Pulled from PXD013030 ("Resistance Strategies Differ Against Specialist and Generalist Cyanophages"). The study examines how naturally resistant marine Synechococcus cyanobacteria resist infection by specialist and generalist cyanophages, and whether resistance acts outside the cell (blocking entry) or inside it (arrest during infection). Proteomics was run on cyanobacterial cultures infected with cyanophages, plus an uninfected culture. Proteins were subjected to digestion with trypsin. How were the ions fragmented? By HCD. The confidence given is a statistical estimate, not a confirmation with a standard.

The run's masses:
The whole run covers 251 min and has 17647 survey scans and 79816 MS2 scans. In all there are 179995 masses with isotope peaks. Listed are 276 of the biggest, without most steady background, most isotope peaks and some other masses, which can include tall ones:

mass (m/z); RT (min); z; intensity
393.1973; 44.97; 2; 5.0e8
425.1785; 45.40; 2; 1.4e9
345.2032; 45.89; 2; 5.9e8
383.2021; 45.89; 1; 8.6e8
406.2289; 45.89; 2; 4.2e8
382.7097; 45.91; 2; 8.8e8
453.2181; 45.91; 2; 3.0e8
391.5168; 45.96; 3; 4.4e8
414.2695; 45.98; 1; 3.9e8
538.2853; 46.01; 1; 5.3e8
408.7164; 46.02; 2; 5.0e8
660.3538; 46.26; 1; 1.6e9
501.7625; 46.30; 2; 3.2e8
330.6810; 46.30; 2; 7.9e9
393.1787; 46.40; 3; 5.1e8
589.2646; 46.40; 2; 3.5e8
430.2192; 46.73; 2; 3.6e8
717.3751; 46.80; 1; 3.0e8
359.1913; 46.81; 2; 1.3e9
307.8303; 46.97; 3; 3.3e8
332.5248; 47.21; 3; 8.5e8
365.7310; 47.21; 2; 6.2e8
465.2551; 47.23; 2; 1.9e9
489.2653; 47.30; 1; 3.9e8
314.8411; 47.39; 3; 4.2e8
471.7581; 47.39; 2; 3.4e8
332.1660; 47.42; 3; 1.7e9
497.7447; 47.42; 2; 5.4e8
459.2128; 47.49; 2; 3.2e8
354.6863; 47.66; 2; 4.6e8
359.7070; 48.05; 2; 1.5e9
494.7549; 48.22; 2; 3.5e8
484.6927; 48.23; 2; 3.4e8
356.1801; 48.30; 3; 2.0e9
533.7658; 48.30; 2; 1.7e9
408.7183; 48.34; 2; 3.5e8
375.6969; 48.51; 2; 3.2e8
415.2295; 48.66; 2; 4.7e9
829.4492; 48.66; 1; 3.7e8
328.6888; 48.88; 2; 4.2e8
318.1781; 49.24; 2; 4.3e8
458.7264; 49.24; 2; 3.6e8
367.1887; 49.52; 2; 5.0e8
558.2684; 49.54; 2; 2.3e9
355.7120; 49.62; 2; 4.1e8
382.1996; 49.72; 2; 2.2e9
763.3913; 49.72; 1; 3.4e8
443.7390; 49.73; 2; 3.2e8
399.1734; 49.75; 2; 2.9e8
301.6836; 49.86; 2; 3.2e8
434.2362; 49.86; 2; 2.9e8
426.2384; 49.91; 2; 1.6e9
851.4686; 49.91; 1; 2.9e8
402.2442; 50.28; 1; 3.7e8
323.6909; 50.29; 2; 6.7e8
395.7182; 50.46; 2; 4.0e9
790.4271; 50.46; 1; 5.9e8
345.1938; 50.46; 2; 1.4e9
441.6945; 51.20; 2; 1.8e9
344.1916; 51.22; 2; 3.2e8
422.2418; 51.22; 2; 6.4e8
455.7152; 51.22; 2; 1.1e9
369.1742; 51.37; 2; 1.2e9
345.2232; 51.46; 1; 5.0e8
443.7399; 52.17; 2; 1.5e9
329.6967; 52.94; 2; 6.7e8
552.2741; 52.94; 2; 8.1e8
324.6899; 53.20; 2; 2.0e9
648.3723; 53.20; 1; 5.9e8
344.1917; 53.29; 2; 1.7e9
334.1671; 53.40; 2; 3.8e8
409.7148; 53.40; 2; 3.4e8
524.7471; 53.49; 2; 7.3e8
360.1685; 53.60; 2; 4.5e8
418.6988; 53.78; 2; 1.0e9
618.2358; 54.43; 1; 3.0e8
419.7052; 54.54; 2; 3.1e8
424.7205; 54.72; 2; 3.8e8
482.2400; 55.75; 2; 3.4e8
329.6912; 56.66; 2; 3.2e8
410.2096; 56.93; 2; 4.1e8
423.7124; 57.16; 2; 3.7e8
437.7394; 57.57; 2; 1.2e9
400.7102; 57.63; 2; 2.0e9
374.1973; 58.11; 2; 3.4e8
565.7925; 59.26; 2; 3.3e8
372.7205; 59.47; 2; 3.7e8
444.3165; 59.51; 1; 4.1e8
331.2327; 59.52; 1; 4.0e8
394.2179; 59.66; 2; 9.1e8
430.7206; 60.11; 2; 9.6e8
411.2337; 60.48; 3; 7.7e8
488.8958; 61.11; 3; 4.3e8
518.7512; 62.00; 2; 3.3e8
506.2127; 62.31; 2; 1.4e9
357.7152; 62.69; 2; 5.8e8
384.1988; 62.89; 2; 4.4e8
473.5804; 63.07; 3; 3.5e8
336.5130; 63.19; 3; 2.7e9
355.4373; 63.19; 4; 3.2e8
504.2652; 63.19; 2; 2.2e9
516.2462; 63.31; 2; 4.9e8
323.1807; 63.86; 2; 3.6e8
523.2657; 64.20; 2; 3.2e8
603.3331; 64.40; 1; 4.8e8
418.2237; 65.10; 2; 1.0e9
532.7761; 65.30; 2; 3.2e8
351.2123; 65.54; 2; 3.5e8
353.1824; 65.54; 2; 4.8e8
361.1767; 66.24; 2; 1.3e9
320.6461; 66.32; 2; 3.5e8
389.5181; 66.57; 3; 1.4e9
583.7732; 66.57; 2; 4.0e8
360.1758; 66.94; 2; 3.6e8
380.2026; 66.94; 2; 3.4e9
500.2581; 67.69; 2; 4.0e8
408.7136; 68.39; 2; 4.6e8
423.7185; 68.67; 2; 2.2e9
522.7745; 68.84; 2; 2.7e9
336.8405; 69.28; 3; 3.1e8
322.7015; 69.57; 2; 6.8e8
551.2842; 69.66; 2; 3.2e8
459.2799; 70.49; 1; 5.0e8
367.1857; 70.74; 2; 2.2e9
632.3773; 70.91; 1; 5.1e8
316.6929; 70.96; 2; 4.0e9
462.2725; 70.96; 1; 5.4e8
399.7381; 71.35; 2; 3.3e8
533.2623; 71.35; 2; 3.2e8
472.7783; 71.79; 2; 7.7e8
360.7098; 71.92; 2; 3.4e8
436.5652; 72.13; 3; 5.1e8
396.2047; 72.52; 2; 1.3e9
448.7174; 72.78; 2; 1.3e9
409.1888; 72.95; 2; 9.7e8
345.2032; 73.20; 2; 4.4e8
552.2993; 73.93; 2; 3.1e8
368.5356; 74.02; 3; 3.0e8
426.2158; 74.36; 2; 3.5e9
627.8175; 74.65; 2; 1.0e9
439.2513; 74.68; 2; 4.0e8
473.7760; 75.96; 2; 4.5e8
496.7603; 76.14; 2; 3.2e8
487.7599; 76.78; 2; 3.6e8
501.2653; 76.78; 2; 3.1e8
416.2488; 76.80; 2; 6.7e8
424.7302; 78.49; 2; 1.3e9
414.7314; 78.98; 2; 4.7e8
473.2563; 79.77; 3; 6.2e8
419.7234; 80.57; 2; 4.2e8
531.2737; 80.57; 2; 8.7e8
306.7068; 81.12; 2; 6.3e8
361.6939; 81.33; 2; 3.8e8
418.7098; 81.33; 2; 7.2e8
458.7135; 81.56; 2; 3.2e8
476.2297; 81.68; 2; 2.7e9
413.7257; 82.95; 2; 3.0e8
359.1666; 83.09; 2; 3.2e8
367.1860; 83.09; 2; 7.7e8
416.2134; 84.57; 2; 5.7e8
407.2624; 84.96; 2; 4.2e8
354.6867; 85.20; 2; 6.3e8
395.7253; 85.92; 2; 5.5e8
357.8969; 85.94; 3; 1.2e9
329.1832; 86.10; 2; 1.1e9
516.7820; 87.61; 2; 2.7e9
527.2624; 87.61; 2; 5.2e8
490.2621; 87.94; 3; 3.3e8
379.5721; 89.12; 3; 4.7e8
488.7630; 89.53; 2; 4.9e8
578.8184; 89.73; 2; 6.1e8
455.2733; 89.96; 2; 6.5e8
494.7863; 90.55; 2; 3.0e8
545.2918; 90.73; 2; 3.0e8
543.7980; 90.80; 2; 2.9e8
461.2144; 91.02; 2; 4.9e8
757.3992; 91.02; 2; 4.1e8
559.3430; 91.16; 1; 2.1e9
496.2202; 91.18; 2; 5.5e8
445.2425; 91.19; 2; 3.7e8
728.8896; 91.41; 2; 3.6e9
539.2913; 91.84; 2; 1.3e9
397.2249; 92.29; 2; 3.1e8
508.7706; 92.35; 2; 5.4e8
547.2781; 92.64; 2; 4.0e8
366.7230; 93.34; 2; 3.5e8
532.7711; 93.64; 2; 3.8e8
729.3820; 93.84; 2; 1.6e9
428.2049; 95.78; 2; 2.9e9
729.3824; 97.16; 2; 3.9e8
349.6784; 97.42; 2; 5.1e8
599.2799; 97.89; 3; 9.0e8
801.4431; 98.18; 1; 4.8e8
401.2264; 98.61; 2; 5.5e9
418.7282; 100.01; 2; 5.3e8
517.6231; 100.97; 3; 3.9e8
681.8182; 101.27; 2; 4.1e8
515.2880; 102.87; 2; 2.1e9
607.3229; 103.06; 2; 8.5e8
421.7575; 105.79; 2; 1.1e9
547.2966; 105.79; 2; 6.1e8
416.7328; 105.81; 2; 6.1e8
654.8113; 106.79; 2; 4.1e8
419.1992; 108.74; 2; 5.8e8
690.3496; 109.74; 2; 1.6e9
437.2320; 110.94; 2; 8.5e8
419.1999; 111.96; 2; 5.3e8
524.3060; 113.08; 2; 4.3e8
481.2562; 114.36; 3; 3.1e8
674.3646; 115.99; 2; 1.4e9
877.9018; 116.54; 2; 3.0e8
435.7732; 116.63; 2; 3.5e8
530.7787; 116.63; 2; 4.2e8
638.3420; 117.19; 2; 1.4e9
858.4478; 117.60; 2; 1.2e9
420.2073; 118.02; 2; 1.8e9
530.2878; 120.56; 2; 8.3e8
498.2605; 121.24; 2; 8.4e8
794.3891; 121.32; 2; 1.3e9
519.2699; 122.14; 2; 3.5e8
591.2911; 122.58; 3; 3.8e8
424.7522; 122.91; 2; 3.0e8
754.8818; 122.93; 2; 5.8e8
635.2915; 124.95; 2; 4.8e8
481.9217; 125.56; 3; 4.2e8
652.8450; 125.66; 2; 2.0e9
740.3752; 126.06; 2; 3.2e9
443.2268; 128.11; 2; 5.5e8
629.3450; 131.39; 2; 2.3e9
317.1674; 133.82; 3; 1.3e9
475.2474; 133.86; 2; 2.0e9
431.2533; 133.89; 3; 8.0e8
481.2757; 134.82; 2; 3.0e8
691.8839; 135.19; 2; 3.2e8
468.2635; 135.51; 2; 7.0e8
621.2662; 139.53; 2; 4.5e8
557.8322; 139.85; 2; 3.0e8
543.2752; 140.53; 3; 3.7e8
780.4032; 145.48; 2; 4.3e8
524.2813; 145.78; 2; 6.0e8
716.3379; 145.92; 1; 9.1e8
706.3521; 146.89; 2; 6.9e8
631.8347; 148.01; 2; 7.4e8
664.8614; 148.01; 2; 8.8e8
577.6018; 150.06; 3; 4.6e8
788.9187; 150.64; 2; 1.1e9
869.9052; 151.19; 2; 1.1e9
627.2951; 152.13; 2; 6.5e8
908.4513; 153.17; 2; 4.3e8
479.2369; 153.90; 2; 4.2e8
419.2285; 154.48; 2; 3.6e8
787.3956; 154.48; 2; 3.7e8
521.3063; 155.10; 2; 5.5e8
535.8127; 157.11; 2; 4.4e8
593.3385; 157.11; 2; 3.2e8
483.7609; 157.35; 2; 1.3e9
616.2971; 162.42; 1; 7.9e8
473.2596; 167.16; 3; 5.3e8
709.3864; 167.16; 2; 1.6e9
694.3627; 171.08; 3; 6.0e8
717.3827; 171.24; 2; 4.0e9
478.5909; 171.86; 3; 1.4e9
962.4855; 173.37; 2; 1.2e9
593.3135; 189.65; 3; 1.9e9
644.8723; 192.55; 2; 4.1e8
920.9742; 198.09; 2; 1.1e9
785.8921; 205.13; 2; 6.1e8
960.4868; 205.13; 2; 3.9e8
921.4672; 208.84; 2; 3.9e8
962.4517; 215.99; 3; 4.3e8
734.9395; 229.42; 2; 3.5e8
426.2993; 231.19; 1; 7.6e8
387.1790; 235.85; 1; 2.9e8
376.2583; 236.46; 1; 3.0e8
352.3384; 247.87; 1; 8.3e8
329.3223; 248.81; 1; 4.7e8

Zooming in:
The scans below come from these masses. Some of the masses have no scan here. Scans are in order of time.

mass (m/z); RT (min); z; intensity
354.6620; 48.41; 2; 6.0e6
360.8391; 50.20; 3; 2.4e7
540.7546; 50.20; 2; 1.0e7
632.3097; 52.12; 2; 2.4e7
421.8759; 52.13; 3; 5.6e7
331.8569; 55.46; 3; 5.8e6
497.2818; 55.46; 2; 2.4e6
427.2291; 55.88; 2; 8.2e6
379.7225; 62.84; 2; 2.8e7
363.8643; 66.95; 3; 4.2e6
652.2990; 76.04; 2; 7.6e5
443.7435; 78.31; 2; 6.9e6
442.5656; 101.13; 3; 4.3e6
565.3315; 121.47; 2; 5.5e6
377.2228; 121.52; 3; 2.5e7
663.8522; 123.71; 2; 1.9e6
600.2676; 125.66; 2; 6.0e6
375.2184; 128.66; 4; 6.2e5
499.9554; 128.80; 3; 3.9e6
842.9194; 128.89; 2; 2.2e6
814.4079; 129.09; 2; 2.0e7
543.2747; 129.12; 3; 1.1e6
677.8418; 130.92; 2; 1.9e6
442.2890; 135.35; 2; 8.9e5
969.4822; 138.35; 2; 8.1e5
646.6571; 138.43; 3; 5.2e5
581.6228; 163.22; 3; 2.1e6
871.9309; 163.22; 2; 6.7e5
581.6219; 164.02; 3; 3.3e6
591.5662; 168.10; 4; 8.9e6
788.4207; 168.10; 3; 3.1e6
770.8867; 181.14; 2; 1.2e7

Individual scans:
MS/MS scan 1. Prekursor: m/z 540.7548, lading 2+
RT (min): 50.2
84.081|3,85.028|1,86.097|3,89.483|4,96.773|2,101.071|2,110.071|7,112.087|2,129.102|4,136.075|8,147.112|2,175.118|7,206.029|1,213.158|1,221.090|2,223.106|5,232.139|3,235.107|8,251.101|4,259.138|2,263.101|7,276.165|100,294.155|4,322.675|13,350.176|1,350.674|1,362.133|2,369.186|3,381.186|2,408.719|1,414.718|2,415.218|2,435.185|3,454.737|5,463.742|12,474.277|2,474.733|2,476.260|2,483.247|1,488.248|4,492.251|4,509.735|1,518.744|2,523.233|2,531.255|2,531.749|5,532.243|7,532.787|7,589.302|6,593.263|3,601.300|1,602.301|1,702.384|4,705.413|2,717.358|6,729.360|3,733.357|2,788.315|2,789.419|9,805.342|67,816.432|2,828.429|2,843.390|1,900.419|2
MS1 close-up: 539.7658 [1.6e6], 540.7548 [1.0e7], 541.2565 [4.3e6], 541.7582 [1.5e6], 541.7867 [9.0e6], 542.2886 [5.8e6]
Assignment: YGTDRPDTR (confidence 98%)
Peak assignments: R-NH3 immonium at 112.09; Y immonium at 136.08; y1 at 175.12; b2 at 221.09; y2-NH3 at 259.14; y2 at 276.17; y5^2 at 322.68; internal DRP at 369.19; y4 at 488.25; parent-H2O^2 at 531.75; parent-NH3^2 at 532.24; b5 at 593.26; b7-NH3 at 788.32; b7 at 805.34; y7-NH3 at 843.39; y8-NH3 at 900.42

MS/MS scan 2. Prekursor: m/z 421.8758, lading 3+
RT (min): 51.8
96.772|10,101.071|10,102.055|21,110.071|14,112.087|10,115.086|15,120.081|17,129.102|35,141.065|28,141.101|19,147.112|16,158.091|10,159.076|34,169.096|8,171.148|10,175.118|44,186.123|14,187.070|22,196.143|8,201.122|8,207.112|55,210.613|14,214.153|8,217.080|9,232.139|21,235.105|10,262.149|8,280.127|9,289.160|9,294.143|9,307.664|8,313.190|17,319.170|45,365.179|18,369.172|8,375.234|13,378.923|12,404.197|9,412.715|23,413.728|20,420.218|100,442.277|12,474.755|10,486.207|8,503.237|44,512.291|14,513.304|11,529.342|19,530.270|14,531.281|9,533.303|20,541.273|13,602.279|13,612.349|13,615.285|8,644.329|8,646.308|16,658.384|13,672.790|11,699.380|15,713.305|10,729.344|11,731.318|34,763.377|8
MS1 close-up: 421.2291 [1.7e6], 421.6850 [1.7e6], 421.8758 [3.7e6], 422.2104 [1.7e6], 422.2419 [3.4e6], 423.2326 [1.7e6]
Assignment: GEEK(cam)TEITGSR (confidence 70%); else another sequence or form (confidence 30%)
Peak assignments: E immonium at 102.06; R-NH3 immonium at 112.09; y1-NH3 at 158.09; a2 at 159.08; y1 at 175.12; b2 at 187.07; y4^2 at 210.61; y2 at 262.15; y3 at 319.17; y4 at 420.22; y8^2 at 474.76; y9-H2O^2 at 530.27; y5 at 533.30; b5 at 602.28; y6-H2O at 644.33; b6-H2O at 713.31; b6 at 731.32

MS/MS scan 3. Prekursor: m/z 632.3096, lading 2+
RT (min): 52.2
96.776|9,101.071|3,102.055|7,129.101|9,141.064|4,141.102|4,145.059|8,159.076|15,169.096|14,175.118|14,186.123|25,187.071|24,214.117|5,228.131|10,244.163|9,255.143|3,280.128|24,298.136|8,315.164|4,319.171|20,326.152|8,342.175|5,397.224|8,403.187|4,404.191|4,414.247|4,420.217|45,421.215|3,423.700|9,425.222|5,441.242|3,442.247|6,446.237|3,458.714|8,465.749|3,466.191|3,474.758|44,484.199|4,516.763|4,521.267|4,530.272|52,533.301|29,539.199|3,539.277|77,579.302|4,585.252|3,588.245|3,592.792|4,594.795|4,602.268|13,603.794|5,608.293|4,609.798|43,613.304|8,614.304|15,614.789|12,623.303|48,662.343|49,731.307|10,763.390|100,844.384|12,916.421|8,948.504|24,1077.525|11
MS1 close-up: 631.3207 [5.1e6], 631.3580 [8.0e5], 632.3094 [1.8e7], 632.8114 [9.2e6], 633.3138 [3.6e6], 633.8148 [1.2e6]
Assignment: GEEK(cam)TEITGSR (confidence 90%)
Peak assignments: E immonium at 102.06; internal GS at 145.06; a2 at 159.08; y1 at 175.12; b2 at 187.07; internal EK(cam) at 315.16; y3 at 319.17; y4-NH3 at 403.19; y4 at 420.22; y8-H2O^2 at 465.75; y8^2 at 474.76; b4-NH3 at 484.20; y9-H2O^2 at 530.27; y5 at 533.30; y9^2 at 539.28; b5-NH3 at 585.25; y10-H2O^2 at 594.80; y10^2 at 603.79; parent-H2O^2 at 623.30; y6 at 662.34; y7 at 763.39; y8 at 948.50

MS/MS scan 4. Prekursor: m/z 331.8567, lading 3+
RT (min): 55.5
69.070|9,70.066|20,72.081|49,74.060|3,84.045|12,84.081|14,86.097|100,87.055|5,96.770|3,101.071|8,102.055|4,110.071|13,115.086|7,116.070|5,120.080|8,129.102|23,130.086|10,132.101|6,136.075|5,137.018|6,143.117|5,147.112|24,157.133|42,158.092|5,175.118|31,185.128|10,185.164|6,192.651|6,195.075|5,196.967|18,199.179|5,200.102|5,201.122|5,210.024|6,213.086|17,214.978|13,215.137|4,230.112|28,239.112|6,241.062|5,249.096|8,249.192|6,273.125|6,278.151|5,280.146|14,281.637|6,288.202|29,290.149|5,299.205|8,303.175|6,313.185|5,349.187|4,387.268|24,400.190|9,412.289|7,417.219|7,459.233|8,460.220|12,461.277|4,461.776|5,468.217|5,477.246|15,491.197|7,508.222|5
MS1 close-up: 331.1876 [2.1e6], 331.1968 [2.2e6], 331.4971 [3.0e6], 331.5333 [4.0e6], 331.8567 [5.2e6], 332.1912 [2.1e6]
Assignment: QHQNVVIR (confidence 95%)
Peak assignments: V immonium at 72.08; Q-NH3 immonium at 84.05; L/I immonium at 86.10; N immonium at 87.06; a1 at 101.07; H immonium at 110.07; y1-NH3 at 158.09; y1 at 175.12; b2-NH3 at 249.10; y2 at 288.20; internal NVV at 313.19; y3 at 387.27; b4-NH3 at 491.20; b4 at 508.22

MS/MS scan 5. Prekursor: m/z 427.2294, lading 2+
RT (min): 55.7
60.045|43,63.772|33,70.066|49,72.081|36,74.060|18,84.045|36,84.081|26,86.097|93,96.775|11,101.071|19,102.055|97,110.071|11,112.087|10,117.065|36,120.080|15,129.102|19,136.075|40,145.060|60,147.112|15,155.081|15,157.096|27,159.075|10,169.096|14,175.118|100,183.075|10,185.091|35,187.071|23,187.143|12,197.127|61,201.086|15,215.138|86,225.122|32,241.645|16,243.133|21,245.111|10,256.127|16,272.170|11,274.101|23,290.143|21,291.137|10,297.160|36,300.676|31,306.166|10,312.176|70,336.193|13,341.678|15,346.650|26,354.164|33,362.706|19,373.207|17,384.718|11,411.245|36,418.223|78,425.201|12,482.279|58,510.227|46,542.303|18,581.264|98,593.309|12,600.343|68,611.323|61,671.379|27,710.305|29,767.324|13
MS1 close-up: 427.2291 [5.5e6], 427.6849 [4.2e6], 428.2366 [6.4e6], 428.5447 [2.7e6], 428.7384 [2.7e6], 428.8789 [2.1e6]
Assignment: ELEAVHR (confidence 99%)
Peak assignments: V immonium at 72.08; E-H2O immonium at 84.05; L/I immonium at 86.10; a1 at 102.06; H immonium at 110.07; R-NH3 immonium at 112.09; y1 at 175.12; internal EA-H2O at 183.08; internal EA at 201.09; a2 at 215.14; b2-H2O at 225.12; y4^2 at 241.65; b2 at 243.13; y5-H2O^2 at 297.16; y5^2 at 306.17; y2 at 312.18; b3-H2O at 354.16; y6^2 at 362.71; y3 at 411.25; parent-H2O^2 at 418.22; b4-H2O at 425.20; y4 at 482.28; y5-H2O at 593.31; y5 at 611.32

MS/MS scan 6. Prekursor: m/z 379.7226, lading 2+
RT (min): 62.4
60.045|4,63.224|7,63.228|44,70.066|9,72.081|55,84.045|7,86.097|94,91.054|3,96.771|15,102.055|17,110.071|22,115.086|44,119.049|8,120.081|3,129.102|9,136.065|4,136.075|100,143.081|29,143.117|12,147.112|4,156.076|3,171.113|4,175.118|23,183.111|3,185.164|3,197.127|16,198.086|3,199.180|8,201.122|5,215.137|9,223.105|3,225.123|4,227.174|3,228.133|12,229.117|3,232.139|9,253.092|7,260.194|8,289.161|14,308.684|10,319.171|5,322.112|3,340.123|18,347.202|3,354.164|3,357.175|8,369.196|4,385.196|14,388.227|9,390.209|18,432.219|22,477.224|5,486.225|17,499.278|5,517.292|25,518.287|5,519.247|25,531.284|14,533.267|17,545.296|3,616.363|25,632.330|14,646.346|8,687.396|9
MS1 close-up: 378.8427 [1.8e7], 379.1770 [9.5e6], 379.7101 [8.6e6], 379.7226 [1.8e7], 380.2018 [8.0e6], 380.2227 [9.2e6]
Assignment: AAVEQLK (confidence 50%); else AAVEQIK (confidence 50%)
Peak assignments, assuming the first: V immonium at 72.08; E-H2O immonium at 84.05; L/I immonium at 86.10; E immonium at 102.06; a2 at 115.09; y1-H2O at 129.10; b2 at 143.08; y1 at 147.11; y2 at 260.19; y5^2 at 308.68; internal VEQ at 357.18; y4-H2O at 499.28; y4 at 517.29; y5 at 616.36; y6 at 687.40
Probably mixed in: YSDHIEAGSR (3+), giving y1 at 175.12; y3 at 319.17; y4 at 390.21; y5 at 519.25; y6 at 632.33

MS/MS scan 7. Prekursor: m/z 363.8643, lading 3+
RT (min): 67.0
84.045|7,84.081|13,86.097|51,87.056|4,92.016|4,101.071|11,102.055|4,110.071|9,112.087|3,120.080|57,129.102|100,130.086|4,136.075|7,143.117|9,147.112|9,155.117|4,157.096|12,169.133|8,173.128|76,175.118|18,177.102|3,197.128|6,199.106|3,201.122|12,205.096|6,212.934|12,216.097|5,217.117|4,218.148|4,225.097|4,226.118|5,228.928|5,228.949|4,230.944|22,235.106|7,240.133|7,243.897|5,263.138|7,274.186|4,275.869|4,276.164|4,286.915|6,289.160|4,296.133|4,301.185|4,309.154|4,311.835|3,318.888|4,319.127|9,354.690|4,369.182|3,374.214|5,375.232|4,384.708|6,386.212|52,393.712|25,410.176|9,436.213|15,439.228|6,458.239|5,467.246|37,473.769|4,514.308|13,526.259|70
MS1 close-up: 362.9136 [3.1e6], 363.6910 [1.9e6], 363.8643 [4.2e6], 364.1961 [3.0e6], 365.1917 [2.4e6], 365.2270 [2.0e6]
Assignment: GVFGSQKPGGR (confidence 99%)
Peak assignments: Q-NH3 immonium at 84.05; K-NH3 immonium at 84.08; Q immonium at 101.07; R-NH3 immonium at 112.09; F immonium at 120.08; a2 at 129.10; b2 at 157.10; y1 at 175.12; y3 at 289.16; y9^3 at 311.84; y4-NH3 at 369.18; y8-H2O^2 at 384.71; y4 at 386.21; y8^2 at 393.71; b10^2 at 458.24; y9^2 at 467.25; y5 at 514.31

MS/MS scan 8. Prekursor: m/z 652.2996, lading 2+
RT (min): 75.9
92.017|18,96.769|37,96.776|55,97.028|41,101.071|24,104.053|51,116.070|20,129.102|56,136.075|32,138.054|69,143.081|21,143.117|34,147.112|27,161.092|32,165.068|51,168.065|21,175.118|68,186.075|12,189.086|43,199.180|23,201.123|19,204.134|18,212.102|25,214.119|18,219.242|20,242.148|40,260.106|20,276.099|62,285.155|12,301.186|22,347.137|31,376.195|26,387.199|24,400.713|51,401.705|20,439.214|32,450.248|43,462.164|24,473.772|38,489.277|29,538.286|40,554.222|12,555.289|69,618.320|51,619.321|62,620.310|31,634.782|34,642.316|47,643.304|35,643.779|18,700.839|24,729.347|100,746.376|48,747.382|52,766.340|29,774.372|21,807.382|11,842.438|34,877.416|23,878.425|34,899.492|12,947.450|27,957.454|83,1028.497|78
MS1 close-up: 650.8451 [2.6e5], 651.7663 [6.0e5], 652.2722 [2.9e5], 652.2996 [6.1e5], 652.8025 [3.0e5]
Assignment: M(ox)QADLSSPAPDR (confidence 99%)
Peak assignments: Q immonium at 101.07; M immonium at 104.05; y1 at 175.12; b2-CH4SO at 212.10; b2 at 276.10; b3 at 347.14; y3 at 387.20; b4 at 462.16; y5 at 555.29; y6 at 642.32; parent-H2O^2 at 643.30; parent-NH3^2 at 643.78; y7 at 729.35; y8 at 842.44; y9 at 957.45; y10 at 1028.50

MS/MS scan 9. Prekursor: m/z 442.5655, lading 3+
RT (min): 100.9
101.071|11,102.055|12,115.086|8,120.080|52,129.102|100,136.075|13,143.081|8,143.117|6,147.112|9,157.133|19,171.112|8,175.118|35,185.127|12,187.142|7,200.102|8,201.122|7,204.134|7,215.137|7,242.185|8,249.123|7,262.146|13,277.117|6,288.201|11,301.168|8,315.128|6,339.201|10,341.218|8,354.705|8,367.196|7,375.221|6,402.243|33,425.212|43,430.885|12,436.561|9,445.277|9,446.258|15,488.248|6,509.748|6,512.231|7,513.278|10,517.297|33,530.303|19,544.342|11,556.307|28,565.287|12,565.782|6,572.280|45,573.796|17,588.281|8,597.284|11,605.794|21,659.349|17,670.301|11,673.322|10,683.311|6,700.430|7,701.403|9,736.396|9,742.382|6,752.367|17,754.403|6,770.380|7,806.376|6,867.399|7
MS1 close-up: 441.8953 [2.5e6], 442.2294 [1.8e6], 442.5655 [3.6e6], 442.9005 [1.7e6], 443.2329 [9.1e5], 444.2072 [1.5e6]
Assignment: KLAQDPTFYSR (confidence 99%)
Peak assignments: Q immonium at 101.07; F immonium at 120.08; Y immonium at 136.08; y1 at 175.12; b2 at 242.19; y2 at 262.15; internal AQD at 315.13; y3 at 425.21; parent-H2O^3 at 436.56; b5 at 556.31; y4 at 572.28; y5 at 673.32; b7-H2O at 736.40; y6-H2O at 752.37; b7 at 754.40; y6 at 770.38; y7-H2O at 867.40

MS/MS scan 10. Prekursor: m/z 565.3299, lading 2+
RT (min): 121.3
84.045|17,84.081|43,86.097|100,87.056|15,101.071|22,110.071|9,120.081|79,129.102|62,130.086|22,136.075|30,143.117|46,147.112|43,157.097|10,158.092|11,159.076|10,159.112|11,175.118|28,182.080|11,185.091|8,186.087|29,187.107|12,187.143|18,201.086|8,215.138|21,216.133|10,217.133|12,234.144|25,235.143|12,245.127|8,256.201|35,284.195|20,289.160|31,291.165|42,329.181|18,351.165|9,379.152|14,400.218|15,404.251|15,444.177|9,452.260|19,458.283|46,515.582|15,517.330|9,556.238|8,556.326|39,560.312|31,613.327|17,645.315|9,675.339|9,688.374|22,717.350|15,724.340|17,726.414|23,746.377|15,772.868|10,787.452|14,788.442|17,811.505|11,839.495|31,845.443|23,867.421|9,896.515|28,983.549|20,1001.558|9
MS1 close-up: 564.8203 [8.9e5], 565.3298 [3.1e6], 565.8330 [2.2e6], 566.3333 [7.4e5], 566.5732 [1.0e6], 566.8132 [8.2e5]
Assignment: VDRLELLGSK (confidence 99%)
Peak assignments: E-H2O immonium at 84.05; K-NH3 immonium at 84.08; L/I immonium at 86.10; y1-H2O at 129.10; y1-NH3 at 130.09; y1 at 147.11; a2 at 187.11; y2-H2O at 216.13; y2 at 234.14; internal LLG at 284.20; y3 at 291.17; y4 at 404.25; y8^2 at 458.28; y5 at 517.33; parent-H2O^2 at 556.33; b5 at 613.33; b6 at 726.41; a7 at 811.51; b7 at 839.50; b8 at 896.52; b9 at 983.55

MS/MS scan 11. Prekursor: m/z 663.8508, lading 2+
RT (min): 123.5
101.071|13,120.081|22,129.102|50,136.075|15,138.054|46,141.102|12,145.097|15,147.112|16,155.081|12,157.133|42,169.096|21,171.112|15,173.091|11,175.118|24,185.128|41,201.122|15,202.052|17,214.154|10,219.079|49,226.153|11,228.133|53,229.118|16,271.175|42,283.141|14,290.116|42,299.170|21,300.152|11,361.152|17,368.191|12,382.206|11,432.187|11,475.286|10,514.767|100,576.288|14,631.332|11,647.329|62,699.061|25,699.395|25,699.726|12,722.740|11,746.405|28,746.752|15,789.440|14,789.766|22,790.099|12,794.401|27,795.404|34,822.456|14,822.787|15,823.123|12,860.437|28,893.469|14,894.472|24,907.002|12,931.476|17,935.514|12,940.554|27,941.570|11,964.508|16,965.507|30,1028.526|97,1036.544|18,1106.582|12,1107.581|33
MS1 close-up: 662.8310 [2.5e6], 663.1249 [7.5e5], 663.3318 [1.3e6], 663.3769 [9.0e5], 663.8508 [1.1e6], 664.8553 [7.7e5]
Assignment: LGGAPANVAC(cam)GLAR (confidence 99%)
Peak assignments: b2 at 171.11; y1 at 175.12; b3 at 228.13; a4 at 271.18; internal PAN at 283.14; b4 at 299.17; internal PANV at 382.21; y10^2 at 514.77; y5 at 576.29; y6 at 647.33; y8 at 860.44; y9 at 931.48; y10 at 1028.53

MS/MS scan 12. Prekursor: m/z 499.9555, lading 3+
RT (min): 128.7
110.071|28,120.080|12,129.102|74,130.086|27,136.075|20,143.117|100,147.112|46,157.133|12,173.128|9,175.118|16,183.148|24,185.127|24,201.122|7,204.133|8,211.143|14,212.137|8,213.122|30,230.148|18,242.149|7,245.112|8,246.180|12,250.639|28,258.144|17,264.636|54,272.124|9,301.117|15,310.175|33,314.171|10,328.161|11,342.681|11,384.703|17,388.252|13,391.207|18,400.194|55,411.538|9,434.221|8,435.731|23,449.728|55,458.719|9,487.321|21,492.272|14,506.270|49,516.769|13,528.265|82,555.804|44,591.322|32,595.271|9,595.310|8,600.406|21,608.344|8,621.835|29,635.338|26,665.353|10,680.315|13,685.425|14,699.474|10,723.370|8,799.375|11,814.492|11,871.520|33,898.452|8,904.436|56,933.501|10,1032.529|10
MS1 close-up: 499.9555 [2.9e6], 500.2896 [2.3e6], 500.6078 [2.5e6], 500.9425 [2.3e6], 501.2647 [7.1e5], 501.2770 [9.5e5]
Assignment: RYAHVGDVIVAAVK (confidence 99%)
Peak assignments: H immonium at 110.07; y1-H2O at 129.10; y1-NH3 at 130.09; Y immonium at 136.08; y1 at 147.11; internal VAA at 242.15; y2 at 246.18; b4^2 at 264.64; internal VGD at 272.12; b5^2 at 314.17; b6^2 at 342.68; y4 at 388.25; b3 at 391.21; b7^2 at 400.19; b8^2 at 449.73; y5 at 487.32; b9^2 at 506.27; b4 at 528.27; b10^2 at 555.80; b11^2 at 591.32; y6 at 600.41; y7 at 699.47; b7 at 799.38; y8 at 814.49; y9 at 871.52; b8 at 898.45

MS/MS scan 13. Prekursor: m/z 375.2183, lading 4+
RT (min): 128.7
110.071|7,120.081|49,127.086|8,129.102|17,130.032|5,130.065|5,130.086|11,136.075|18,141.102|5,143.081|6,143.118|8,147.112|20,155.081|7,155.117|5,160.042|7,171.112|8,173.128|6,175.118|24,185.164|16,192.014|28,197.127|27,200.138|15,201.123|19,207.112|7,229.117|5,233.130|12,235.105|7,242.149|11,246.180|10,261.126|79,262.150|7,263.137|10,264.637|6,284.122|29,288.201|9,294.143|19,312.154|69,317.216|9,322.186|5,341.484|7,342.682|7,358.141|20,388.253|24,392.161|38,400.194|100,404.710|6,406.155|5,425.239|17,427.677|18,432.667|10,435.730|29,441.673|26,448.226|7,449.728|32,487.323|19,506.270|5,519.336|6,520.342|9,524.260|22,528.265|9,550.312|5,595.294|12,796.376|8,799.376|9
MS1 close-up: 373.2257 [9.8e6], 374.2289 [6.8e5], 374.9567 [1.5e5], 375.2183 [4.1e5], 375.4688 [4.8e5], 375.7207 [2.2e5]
The same neutral mass as scan 12, at another charge and at about the same time. Shared peaks include scan 12's b7, b7^2, b8^2, b9^2, y1, y2, y4 and y5.
Assignment: RYAHVGDVIVAAVK (confidence 99%)
Peak assignments: H immonium at 110.07; y1-H2O at 129.10; y1-NH3 at 130.09; Y immonium at 136.08; y1 at 147.11; internal VAA at 242.15; y2 at 246.18; b4^2 at 264.64; y3 at 317.22; b6^2 at 342.68; y4 at 388.25; b7^2 at 400.19; b8^2 at 449.73; y5 at 487.32; b9^2 at 506.27; b4 at 528.27; b7 at 799.38

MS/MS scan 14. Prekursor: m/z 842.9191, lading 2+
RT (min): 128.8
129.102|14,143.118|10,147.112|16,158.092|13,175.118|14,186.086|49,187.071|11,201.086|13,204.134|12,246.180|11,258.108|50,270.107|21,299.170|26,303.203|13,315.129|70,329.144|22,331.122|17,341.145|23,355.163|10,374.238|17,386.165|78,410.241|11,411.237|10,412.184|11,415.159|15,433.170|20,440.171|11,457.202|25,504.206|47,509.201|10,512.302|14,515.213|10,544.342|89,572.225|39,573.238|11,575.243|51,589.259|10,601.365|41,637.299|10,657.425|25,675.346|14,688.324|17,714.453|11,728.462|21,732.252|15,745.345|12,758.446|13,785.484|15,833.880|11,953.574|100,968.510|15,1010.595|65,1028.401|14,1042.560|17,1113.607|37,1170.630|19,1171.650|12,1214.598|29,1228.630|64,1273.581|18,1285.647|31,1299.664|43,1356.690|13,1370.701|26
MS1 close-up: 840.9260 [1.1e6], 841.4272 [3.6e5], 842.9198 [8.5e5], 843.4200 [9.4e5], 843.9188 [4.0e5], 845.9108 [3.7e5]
Assignment: (cam)-AGEAADC(cam)PQAIGLQVK (confidence 70%); else another sequence or form (confidence 30%)
Peak assignments: y1-H2O at 129.10; y1 at 147.11; a2 at 158.09; b2 at 186.09; internal GE at 187.07; internal EA at 201.09; y2 at 246.18; internal GEA at 258.11; internal GLQ at 299.17; b3 at 315.13; internal GEAA at 329.14; y3 at 374.24; b4 at 386.17; internal PQAI at 410.24; b5 at 457.20; y5 at 544.34; b6 at 572.23; y6 at 657.43; y7 at 728.46; b7 at 732.25; y9 at 953.57; b10 at 1028.40; y10 at 1113.61; y11 at 1228.63; y12 at 1299.66; y13 at 1370.70

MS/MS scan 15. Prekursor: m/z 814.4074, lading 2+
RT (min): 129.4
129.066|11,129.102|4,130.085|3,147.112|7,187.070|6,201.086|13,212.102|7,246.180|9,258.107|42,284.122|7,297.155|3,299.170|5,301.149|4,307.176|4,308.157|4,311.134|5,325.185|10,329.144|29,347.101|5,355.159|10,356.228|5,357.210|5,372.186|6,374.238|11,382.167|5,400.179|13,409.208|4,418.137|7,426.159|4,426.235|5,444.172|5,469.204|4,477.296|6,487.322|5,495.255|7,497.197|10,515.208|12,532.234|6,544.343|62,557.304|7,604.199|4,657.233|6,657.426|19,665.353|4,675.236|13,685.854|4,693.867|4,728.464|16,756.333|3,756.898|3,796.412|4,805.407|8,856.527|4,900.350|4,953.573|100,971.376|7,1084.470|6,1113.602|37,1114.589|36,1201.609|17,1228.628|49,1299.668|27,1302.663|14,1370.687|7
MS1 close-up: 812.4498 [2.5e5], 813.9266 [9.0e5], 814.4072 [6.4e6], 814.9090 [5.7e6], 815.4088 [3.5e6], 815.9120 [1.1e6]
Assignment: AGEAADC(cam)PQAIGLQVK (confidence 99%)
Peak assignments: b2 at 129.07; y1-H2O at 129.10; y1-NH3 at 130.09; y1 at 147.11; internal GE at 187.07; internal EA at 201.09; y2 at 246.18; b3 at 258.11; internal PQA at 297.16; internal GLQ at 299.17; a4 at 301.15; b4-H2O at 311.13; b4 at 329.14; internal ADC(cam) at 347.10; y3-H2O at 356.23; y3-NH3 at 357.21; a5 at 372.19; y3 at 374.24; b5-H2O at 382.17; b5 at 400.18; internal AADC(cam) at 418.14; y4 at 487.32; b6-H2O at 497.20; b6 at 515.21; y5 at 544.34; y10^2 at 557.30; y6 at 657.43; b7 at 675.24; y13^2 at 685.85; y7 at 728.46; parent-H2O^2 at 805.41; y8 at 856.53; b9 at 900.35; y9 at 953.57; b10 at 971.38; b11 at 1084.47; y10 at 1113.60; y11 at 1228.63; y12 at 1299.67

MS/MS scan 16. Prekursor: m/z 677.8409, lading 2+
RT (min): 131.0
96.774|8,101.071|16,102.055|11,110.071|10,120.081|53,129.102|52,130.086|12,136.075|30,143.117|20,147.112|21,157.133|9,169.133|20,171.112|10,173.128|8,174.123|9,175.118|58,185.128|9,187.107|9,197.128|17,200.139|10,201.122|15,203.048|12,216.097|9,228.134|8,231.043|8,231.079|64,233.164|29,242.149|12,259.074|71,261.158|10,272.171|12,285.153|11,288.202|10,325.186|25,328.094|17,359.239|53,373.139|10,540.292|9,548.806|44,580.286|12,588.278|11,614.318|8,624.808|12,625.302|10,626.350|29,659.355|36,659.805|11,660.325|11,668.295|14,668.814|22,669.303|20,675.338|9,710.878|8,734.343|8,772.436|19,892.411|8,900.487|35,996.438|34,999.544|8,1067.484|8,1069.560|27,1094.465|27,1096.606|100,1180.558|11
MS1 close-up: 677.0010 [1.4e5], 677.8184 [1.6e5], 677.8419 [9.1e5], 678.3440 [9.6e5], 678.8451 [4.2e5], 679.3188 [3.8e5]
Assignment: M(ox)E(-h2o)PVQINADAIR (confidence 90%)
Peak assignments: Q immonium at 101.07; internal AI-CO at 157.13; internal PV-CO at 169.13; y1 at 175.12; internal AI at 185.13; internal PV at 197.13; internal VQ-CO at 200.14; internal VQ at 228.13; a2 at 231.08; internal QI at 242.15; b2 at 259.07; y2 at 288.20; internal PVQ at 325.19; y3 at 359.24; y10-NH3^2 at 540.29; y10^2 at 548.81; y8 at 900.49; b9 at 996.44; b10 at 1067.48; y10 at 1096.61; b11 at 1180.56

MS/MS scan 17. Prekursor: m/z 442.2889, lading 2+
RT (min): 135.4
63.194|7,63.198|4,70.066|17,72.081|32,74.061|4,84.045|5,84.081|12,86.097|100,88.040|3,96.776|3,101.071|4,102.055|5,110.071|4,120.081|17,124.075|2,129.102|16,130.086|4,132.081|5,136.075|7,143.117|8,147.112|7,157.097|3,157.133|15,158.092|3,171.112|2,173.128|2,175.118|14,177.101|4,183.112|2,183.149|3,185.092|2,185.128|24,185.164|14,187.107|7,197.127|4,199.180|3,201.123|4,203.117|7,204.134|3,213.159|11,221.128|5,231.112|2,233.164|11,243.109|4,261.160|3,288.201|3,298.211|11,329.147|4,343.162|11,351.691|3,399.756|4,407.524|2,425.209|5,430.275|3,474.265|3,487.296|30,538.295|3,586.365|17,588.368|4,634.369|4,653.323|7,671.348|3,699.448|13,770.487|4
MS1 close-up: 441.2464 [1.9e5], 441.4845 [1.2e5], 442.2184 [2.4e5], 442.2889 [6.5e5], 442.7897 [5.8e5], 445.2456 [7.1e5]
Assignment: LALVGGVVR (confidence 99%)
Peak assignments: V immonium at 72.08; L/I immonium at 86.10; internal VG-CO at 129.10; internal VG at 157.10; a2 at 157.13; y1-NH3 at 158.09; y1 at 175.12; b2 at 185.13; internal LV-CO at 185.16; internal LV at 213.16; b3 at 298.21; y4 at 430.28; y5 at 487.30; y6 at 586.37; y7 at 699.45; y8 at 770.49

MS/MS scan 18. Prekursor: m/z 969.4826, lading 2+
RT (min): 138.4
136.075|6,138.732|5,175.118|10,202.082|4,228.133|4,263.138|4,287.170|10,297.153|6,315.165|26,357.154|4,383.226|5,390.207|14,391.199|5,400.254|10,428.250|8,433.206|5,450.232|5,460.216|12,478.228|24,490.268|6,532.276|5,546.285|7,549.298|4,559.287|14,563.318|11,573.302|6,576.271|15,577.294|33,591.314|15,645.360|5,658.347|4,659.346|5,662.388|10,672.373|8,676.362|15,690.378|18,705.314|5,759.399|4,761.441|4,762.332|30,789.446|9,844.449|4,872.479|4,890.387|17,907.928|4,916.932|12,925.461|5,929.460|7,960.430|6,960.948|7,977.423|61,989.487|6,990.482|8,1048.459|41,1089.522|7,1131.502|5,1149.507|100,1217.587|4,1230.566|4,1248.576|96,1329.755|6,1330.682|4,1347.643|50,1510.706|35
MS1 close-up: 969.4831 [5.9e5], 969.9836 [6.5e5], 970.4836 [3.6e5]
Assignment: ISGGLYVVTASQGEGESQR (confidence 99%)
Peak assignments: Y immonium at 136.08; y1 at 175.12; internal SGG at 202.08; internal GGL at 228.13; internal YV at 263.14; a4 at 287.17; b4-H2O at 297.15; b4 at 315.17; y3 at 390.21; internal GGLY at 391.20; a5 at 400.25; b5 at 428.25; a6 at 563.32; b6-H2O at 573.30; y5 at 576.27; b6 at 591.31; a7 at 662.39; b7-H2O at 672.37; b7 at 690.38; y6 at 705.31; y7 at 762.33; b8 at 789.45; b9-H2O at 872.48; y8 at 890.39; y9 at 977.42; y10 at 1048.46; y11-H2O at 1131.50; y11 at 1149.51; y12-H2O at 1230.57; y12 at 1248.58; y13 at 1347.64; y14 at 1510.71

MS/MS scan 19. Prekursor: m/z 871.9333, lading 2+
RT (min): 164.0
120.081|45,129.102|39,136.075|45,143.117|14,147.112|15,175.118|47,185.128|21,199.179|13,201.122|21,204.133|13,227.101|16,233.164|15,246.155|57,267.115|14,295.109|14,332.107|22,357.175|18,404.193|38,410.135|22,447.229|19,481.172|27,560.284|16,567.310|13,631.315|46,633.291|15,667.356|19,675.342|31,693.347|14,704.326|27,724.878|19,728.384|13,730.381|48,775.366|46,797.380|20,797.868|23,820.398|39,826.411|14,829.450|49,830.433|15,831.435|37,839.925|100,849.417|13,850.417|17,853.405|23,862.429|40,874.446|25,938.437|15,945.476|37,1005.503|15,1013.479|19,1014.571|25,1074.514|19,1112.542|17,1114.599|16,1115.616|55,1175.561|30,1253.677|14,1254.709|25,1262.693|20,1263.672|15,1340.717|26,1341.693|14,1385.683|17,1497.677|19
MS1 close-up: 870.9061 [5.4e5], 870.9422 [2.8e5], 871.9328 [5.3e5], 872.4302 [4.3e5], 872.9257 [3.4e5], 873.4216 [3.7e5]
Assignment: M(ox)FDAFTK(cam)VVAQADAR (confidence 90%)
Peak assignments: F immonium at 120.08; y1 at 175.12; y2 at 246.16; a2 at 267.12; b2 at 295.11; b3 at 410.14; b4 at 481.17; y5 at 560.28; y6 at 631.32; y12^2 at 667.36; y13^2 at 724.88; y7 at 730.38; y8 at 829.45; parent-CH4SO^2 at 839.93; b8 at 1013.48; y9 at 1014.57; b9 at 1112.54; y10 at 1115.62; y11 at 1262.69; b13 at 1497.68

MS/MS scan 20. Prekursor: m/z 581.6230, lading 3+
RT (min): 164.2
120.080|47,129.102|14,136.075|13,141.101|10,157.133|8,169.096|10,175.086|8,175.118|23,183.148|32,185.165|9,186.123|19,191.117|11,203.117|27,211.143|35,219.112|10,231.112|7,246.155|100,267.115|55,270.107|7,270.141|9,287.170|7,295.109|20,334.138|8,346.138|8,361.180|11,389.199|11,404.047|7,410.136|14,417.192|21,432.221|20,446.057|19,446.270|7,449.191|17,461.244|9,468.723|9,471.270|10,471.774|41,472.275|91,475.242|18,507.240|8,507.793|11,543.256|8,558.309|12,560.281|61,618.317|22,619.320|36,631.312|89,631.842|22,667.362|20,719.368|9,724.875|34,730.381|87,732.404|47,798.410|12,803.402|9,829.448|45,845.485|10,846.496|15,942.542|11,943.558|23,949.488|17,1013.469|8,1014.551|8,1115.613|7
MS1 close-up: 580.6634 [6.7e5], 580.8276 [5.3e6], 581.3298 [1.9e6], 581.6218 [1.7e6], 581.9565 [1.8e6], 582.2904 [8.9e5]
The same neutral mass as scan 19, at another charge and at about the same time. The peaks in common include scan 19's y2, y5, y6, y7, y8, y10, y12^2 and y13^2.
Assignment: M(ox)FDAFTK(cam)VVAQADAR (confidence 75%); else another sequence or form (confidence 25%)
Peak assignments: F immonium at 120.08; y1 at 175.12; internal AF-CO at 191.12; internal AF at 219.11; b2-CH4SO at 231.11; y2 at 246.16; a2 at 267.12; internal TK(cam) at 287.17; b2 at 295.11; internal FDA at 334.14; b3-CH4SO at 346.14; y3 at 361.18; b3 at 410.14; y4 at 432.22; b7-NH3^2 at 449.19; b8^2 at 507.24; y10^2 at 558.31; y5 at 560.28; y6 at 631.31; y11^2 at 631.84; y12^2 at 667.36; y13^2 at 724.88; y7 at 730.38; y14^2 at 798.41; y8 at 829.45; b8 at 1013.47; y10 at 1115.61

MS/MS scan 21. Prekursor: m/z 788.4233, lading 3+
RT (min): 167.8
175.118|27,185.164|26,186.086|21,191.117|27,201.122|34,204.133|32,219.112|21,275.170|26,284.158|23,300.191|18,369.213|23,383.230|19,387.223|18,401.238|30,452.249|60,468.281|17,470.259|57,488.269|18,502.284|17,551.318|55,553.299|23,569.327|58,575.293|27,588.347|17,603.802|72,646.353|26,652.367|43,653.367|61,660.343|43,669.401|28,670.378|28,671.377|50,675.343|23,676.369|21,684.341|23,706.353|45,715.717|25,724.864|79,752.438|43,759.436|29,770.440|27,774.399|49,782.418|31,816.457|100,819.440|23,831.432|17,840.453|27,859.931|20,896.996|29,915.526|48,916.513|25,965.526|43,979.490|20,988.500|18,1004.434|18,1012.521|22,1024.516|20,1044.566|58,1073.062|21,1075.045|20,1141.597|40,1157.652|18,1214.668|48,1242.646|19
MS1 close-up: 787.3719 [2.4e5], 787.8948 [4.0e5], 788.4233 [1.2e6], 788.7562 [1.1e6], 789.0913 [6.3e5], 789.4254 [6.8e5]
Assignment: AFSQHLLNTHGIEVGGGLGSLAGK (confidence 99%)
Peak assignments: a2 at 191.12; internal SL at 201.12; y2 at 204.13; b2 at 219.11; y3 at 275.17; b10^2 at 575.29; b11^2 at 603.80; b12^2 at 660.34; y15^2 at 676.37; b6 at 684.34; y22^3 at 715.72; b13^2 at 724.86; y9 at 759.44; b14^2 at 774.40; parent-H2O^3 at 782.42; y10 at 816.46; y18^2 at 840.45; b17^2 at 859.93; y19^2 at 897.00; y11 at 915.53; y20^2 at 965.53; b20-H2O^2 at 979.49; b20^2 at 988.50; b9 at 1012.52; y12 at 1044.57; y22^2 at 1073.06; y13 at 1157.65; y14 at 1214.67

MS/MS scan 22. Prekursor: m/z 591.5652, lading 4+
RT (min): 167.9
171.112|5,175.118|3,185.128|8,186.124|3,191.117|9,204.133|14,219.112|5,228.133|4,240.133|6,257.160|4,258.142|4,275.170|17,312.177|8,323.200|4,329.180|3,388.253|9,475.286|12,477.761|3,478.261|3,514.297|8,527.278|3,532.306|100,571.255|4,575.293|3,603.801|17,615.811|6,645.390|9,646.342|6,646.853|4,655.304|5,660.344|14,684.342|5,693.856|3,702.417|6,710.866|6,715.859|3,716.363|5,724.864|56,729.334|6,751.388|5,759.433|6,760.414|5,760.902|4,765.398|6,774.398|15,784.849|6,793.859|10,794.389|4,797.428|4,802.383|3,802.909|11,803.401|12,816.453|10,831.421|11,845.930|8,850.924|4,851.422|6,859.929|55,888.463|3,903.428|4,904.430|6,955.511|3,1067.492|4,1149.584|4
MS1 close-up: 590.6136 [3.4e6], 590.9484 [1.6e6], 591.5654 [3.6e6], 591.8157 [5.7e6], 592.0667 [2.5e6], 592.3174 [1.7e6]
Same neutral mass as scan 21, in a different charge state and at about the same time. The peaks in common include scan 21's b12^2, b13^2, b14^2, b17^2, y2, y3, y9 and y10.
Assignment: AFSQHLLNTHGIEVGGGLGSLAGK (confidence 99%)
Peak assignments: internal GI at 171.11; internal LA at 185.13; y2-H2O at 186.12; a2 at 191.12; y2 at 204.13; b2 at 219.11; internal LN at 228.13; y3-H2O at 257.16; y3-NH3 at 258.14; y3 at 275.17; y7^2 at 323.20; internal LNT at 329.18; y4 at 388.25; y5 at 475.29; y6-H2O at 514.30; y6 at 532.31; b5 at 571.26; b10^2 at 575.29; b11^2 at 603.80; y7 at 645.39; b12^2 at 660.34; b6 at 684.34; y8 at 702.42; b13-H2O^2 at 715.86; b13-H2O^2 isotope at 716.36; b13^2 at 724.86; y9 at 759.43; b14-H2O^2 at 765.40; b14^2 at 774.40; b15-NH3^2 at 794.39; b7 at 797.43; b15^2 at 802.91; y10 at 816.45; b16^2 at 831.42; b17-H2O^2 at 850.92; b17-NH3^2 at 851.42; b17^2 at 859.93; b10 at 1149.58

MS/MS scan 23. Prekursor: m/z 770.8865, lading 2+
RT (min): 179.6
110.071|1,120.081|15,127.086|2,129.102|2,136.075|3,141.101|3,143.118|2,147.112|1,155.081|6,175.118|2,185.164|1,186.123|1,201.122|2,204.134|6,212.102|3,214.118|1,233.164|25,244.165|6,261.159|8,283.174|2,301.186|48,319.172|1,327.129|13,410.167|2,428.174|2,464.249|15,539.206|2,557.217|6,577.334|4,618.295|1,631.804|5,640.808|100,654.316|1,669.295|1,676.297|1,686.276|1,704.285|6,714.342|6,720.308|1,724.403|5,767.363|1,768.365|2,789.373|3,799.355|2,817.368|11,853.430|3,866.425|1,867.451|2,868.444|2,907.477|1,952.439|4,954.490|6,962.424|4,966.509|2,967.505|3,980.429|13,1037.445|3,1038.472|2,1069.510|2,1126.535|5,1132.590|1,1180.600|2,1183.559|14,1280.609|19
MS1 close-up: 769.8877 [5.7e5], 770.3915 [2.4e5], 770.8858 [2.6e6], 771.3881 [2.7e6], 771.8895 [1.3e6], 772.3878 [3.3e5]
Assignment: unassigned

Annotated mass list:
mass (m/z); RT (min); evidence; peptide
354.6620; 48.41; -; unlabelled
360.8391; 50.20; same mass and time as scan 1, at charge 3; YGTDRPDTR
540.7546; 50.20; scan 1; YGTDRPDTR
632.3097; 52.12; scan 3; GEEK(cam)TEITGSR
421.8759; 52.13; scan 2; GEEK(cam)TEITGSR (uncertain)
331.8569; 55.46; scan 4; QHQNVVIR
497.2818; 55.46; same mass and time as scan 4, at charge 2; QHQNVVIR
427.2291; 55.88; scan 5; ELEAVHR
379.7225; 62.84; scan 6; AAVEQLK (I or L uncertain)
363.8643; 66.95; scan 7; GVFGSQKPGGR
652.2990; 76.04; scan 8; M(ox)QADLSSPAPDR
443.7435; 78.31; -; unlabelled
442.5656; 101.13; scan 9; KLAQDPTFYSR
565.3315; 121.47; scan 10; VDRLELLGSK
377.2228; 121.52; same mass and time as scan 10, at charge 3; VDRLELLGSK
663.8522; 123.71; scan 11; LGGAPANVAC(cam)GLAR
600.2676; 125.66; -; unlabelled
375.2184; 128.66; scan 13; RYAHVGDVIVAAVK
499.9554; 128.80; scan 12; RYAHVGDVIVAAVK
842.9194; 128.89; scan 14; (cam)-AGEAADC(cam)PQAIGLQVK (uncertain)
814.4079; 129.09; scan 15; AGEAADC(cam)PQAIGLQVK
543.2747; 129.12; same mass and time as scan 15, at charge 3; AGEAADC(cam)PQAIGLQVK
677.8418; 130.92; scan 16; M(ox)E(-h2o)PVQINADAIR
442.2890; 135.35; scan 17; LALVGGVVR
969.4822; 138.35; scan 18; ISGGLYVVTASQGEGESQR
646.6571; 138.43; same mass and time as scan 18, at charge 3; ISGGLYVVTASQGEGESQR
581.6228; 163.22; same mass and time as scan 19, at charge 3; M(ox)FDAFTK(cam)VVAQADAR
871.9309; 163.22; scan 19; M(ox)FDAFTK(cam)VVAQADAR
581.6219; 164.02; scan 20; M(ox)FDAFTK(cam)VVAQADAR (uncertain)
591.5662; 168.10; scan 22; AFSQHLLNTHGIEVGGGLGSLAGK
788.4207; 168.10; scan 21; AFSQHLLNTHGIEVGGGLGSLAGK
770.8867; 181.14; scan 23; unlabelled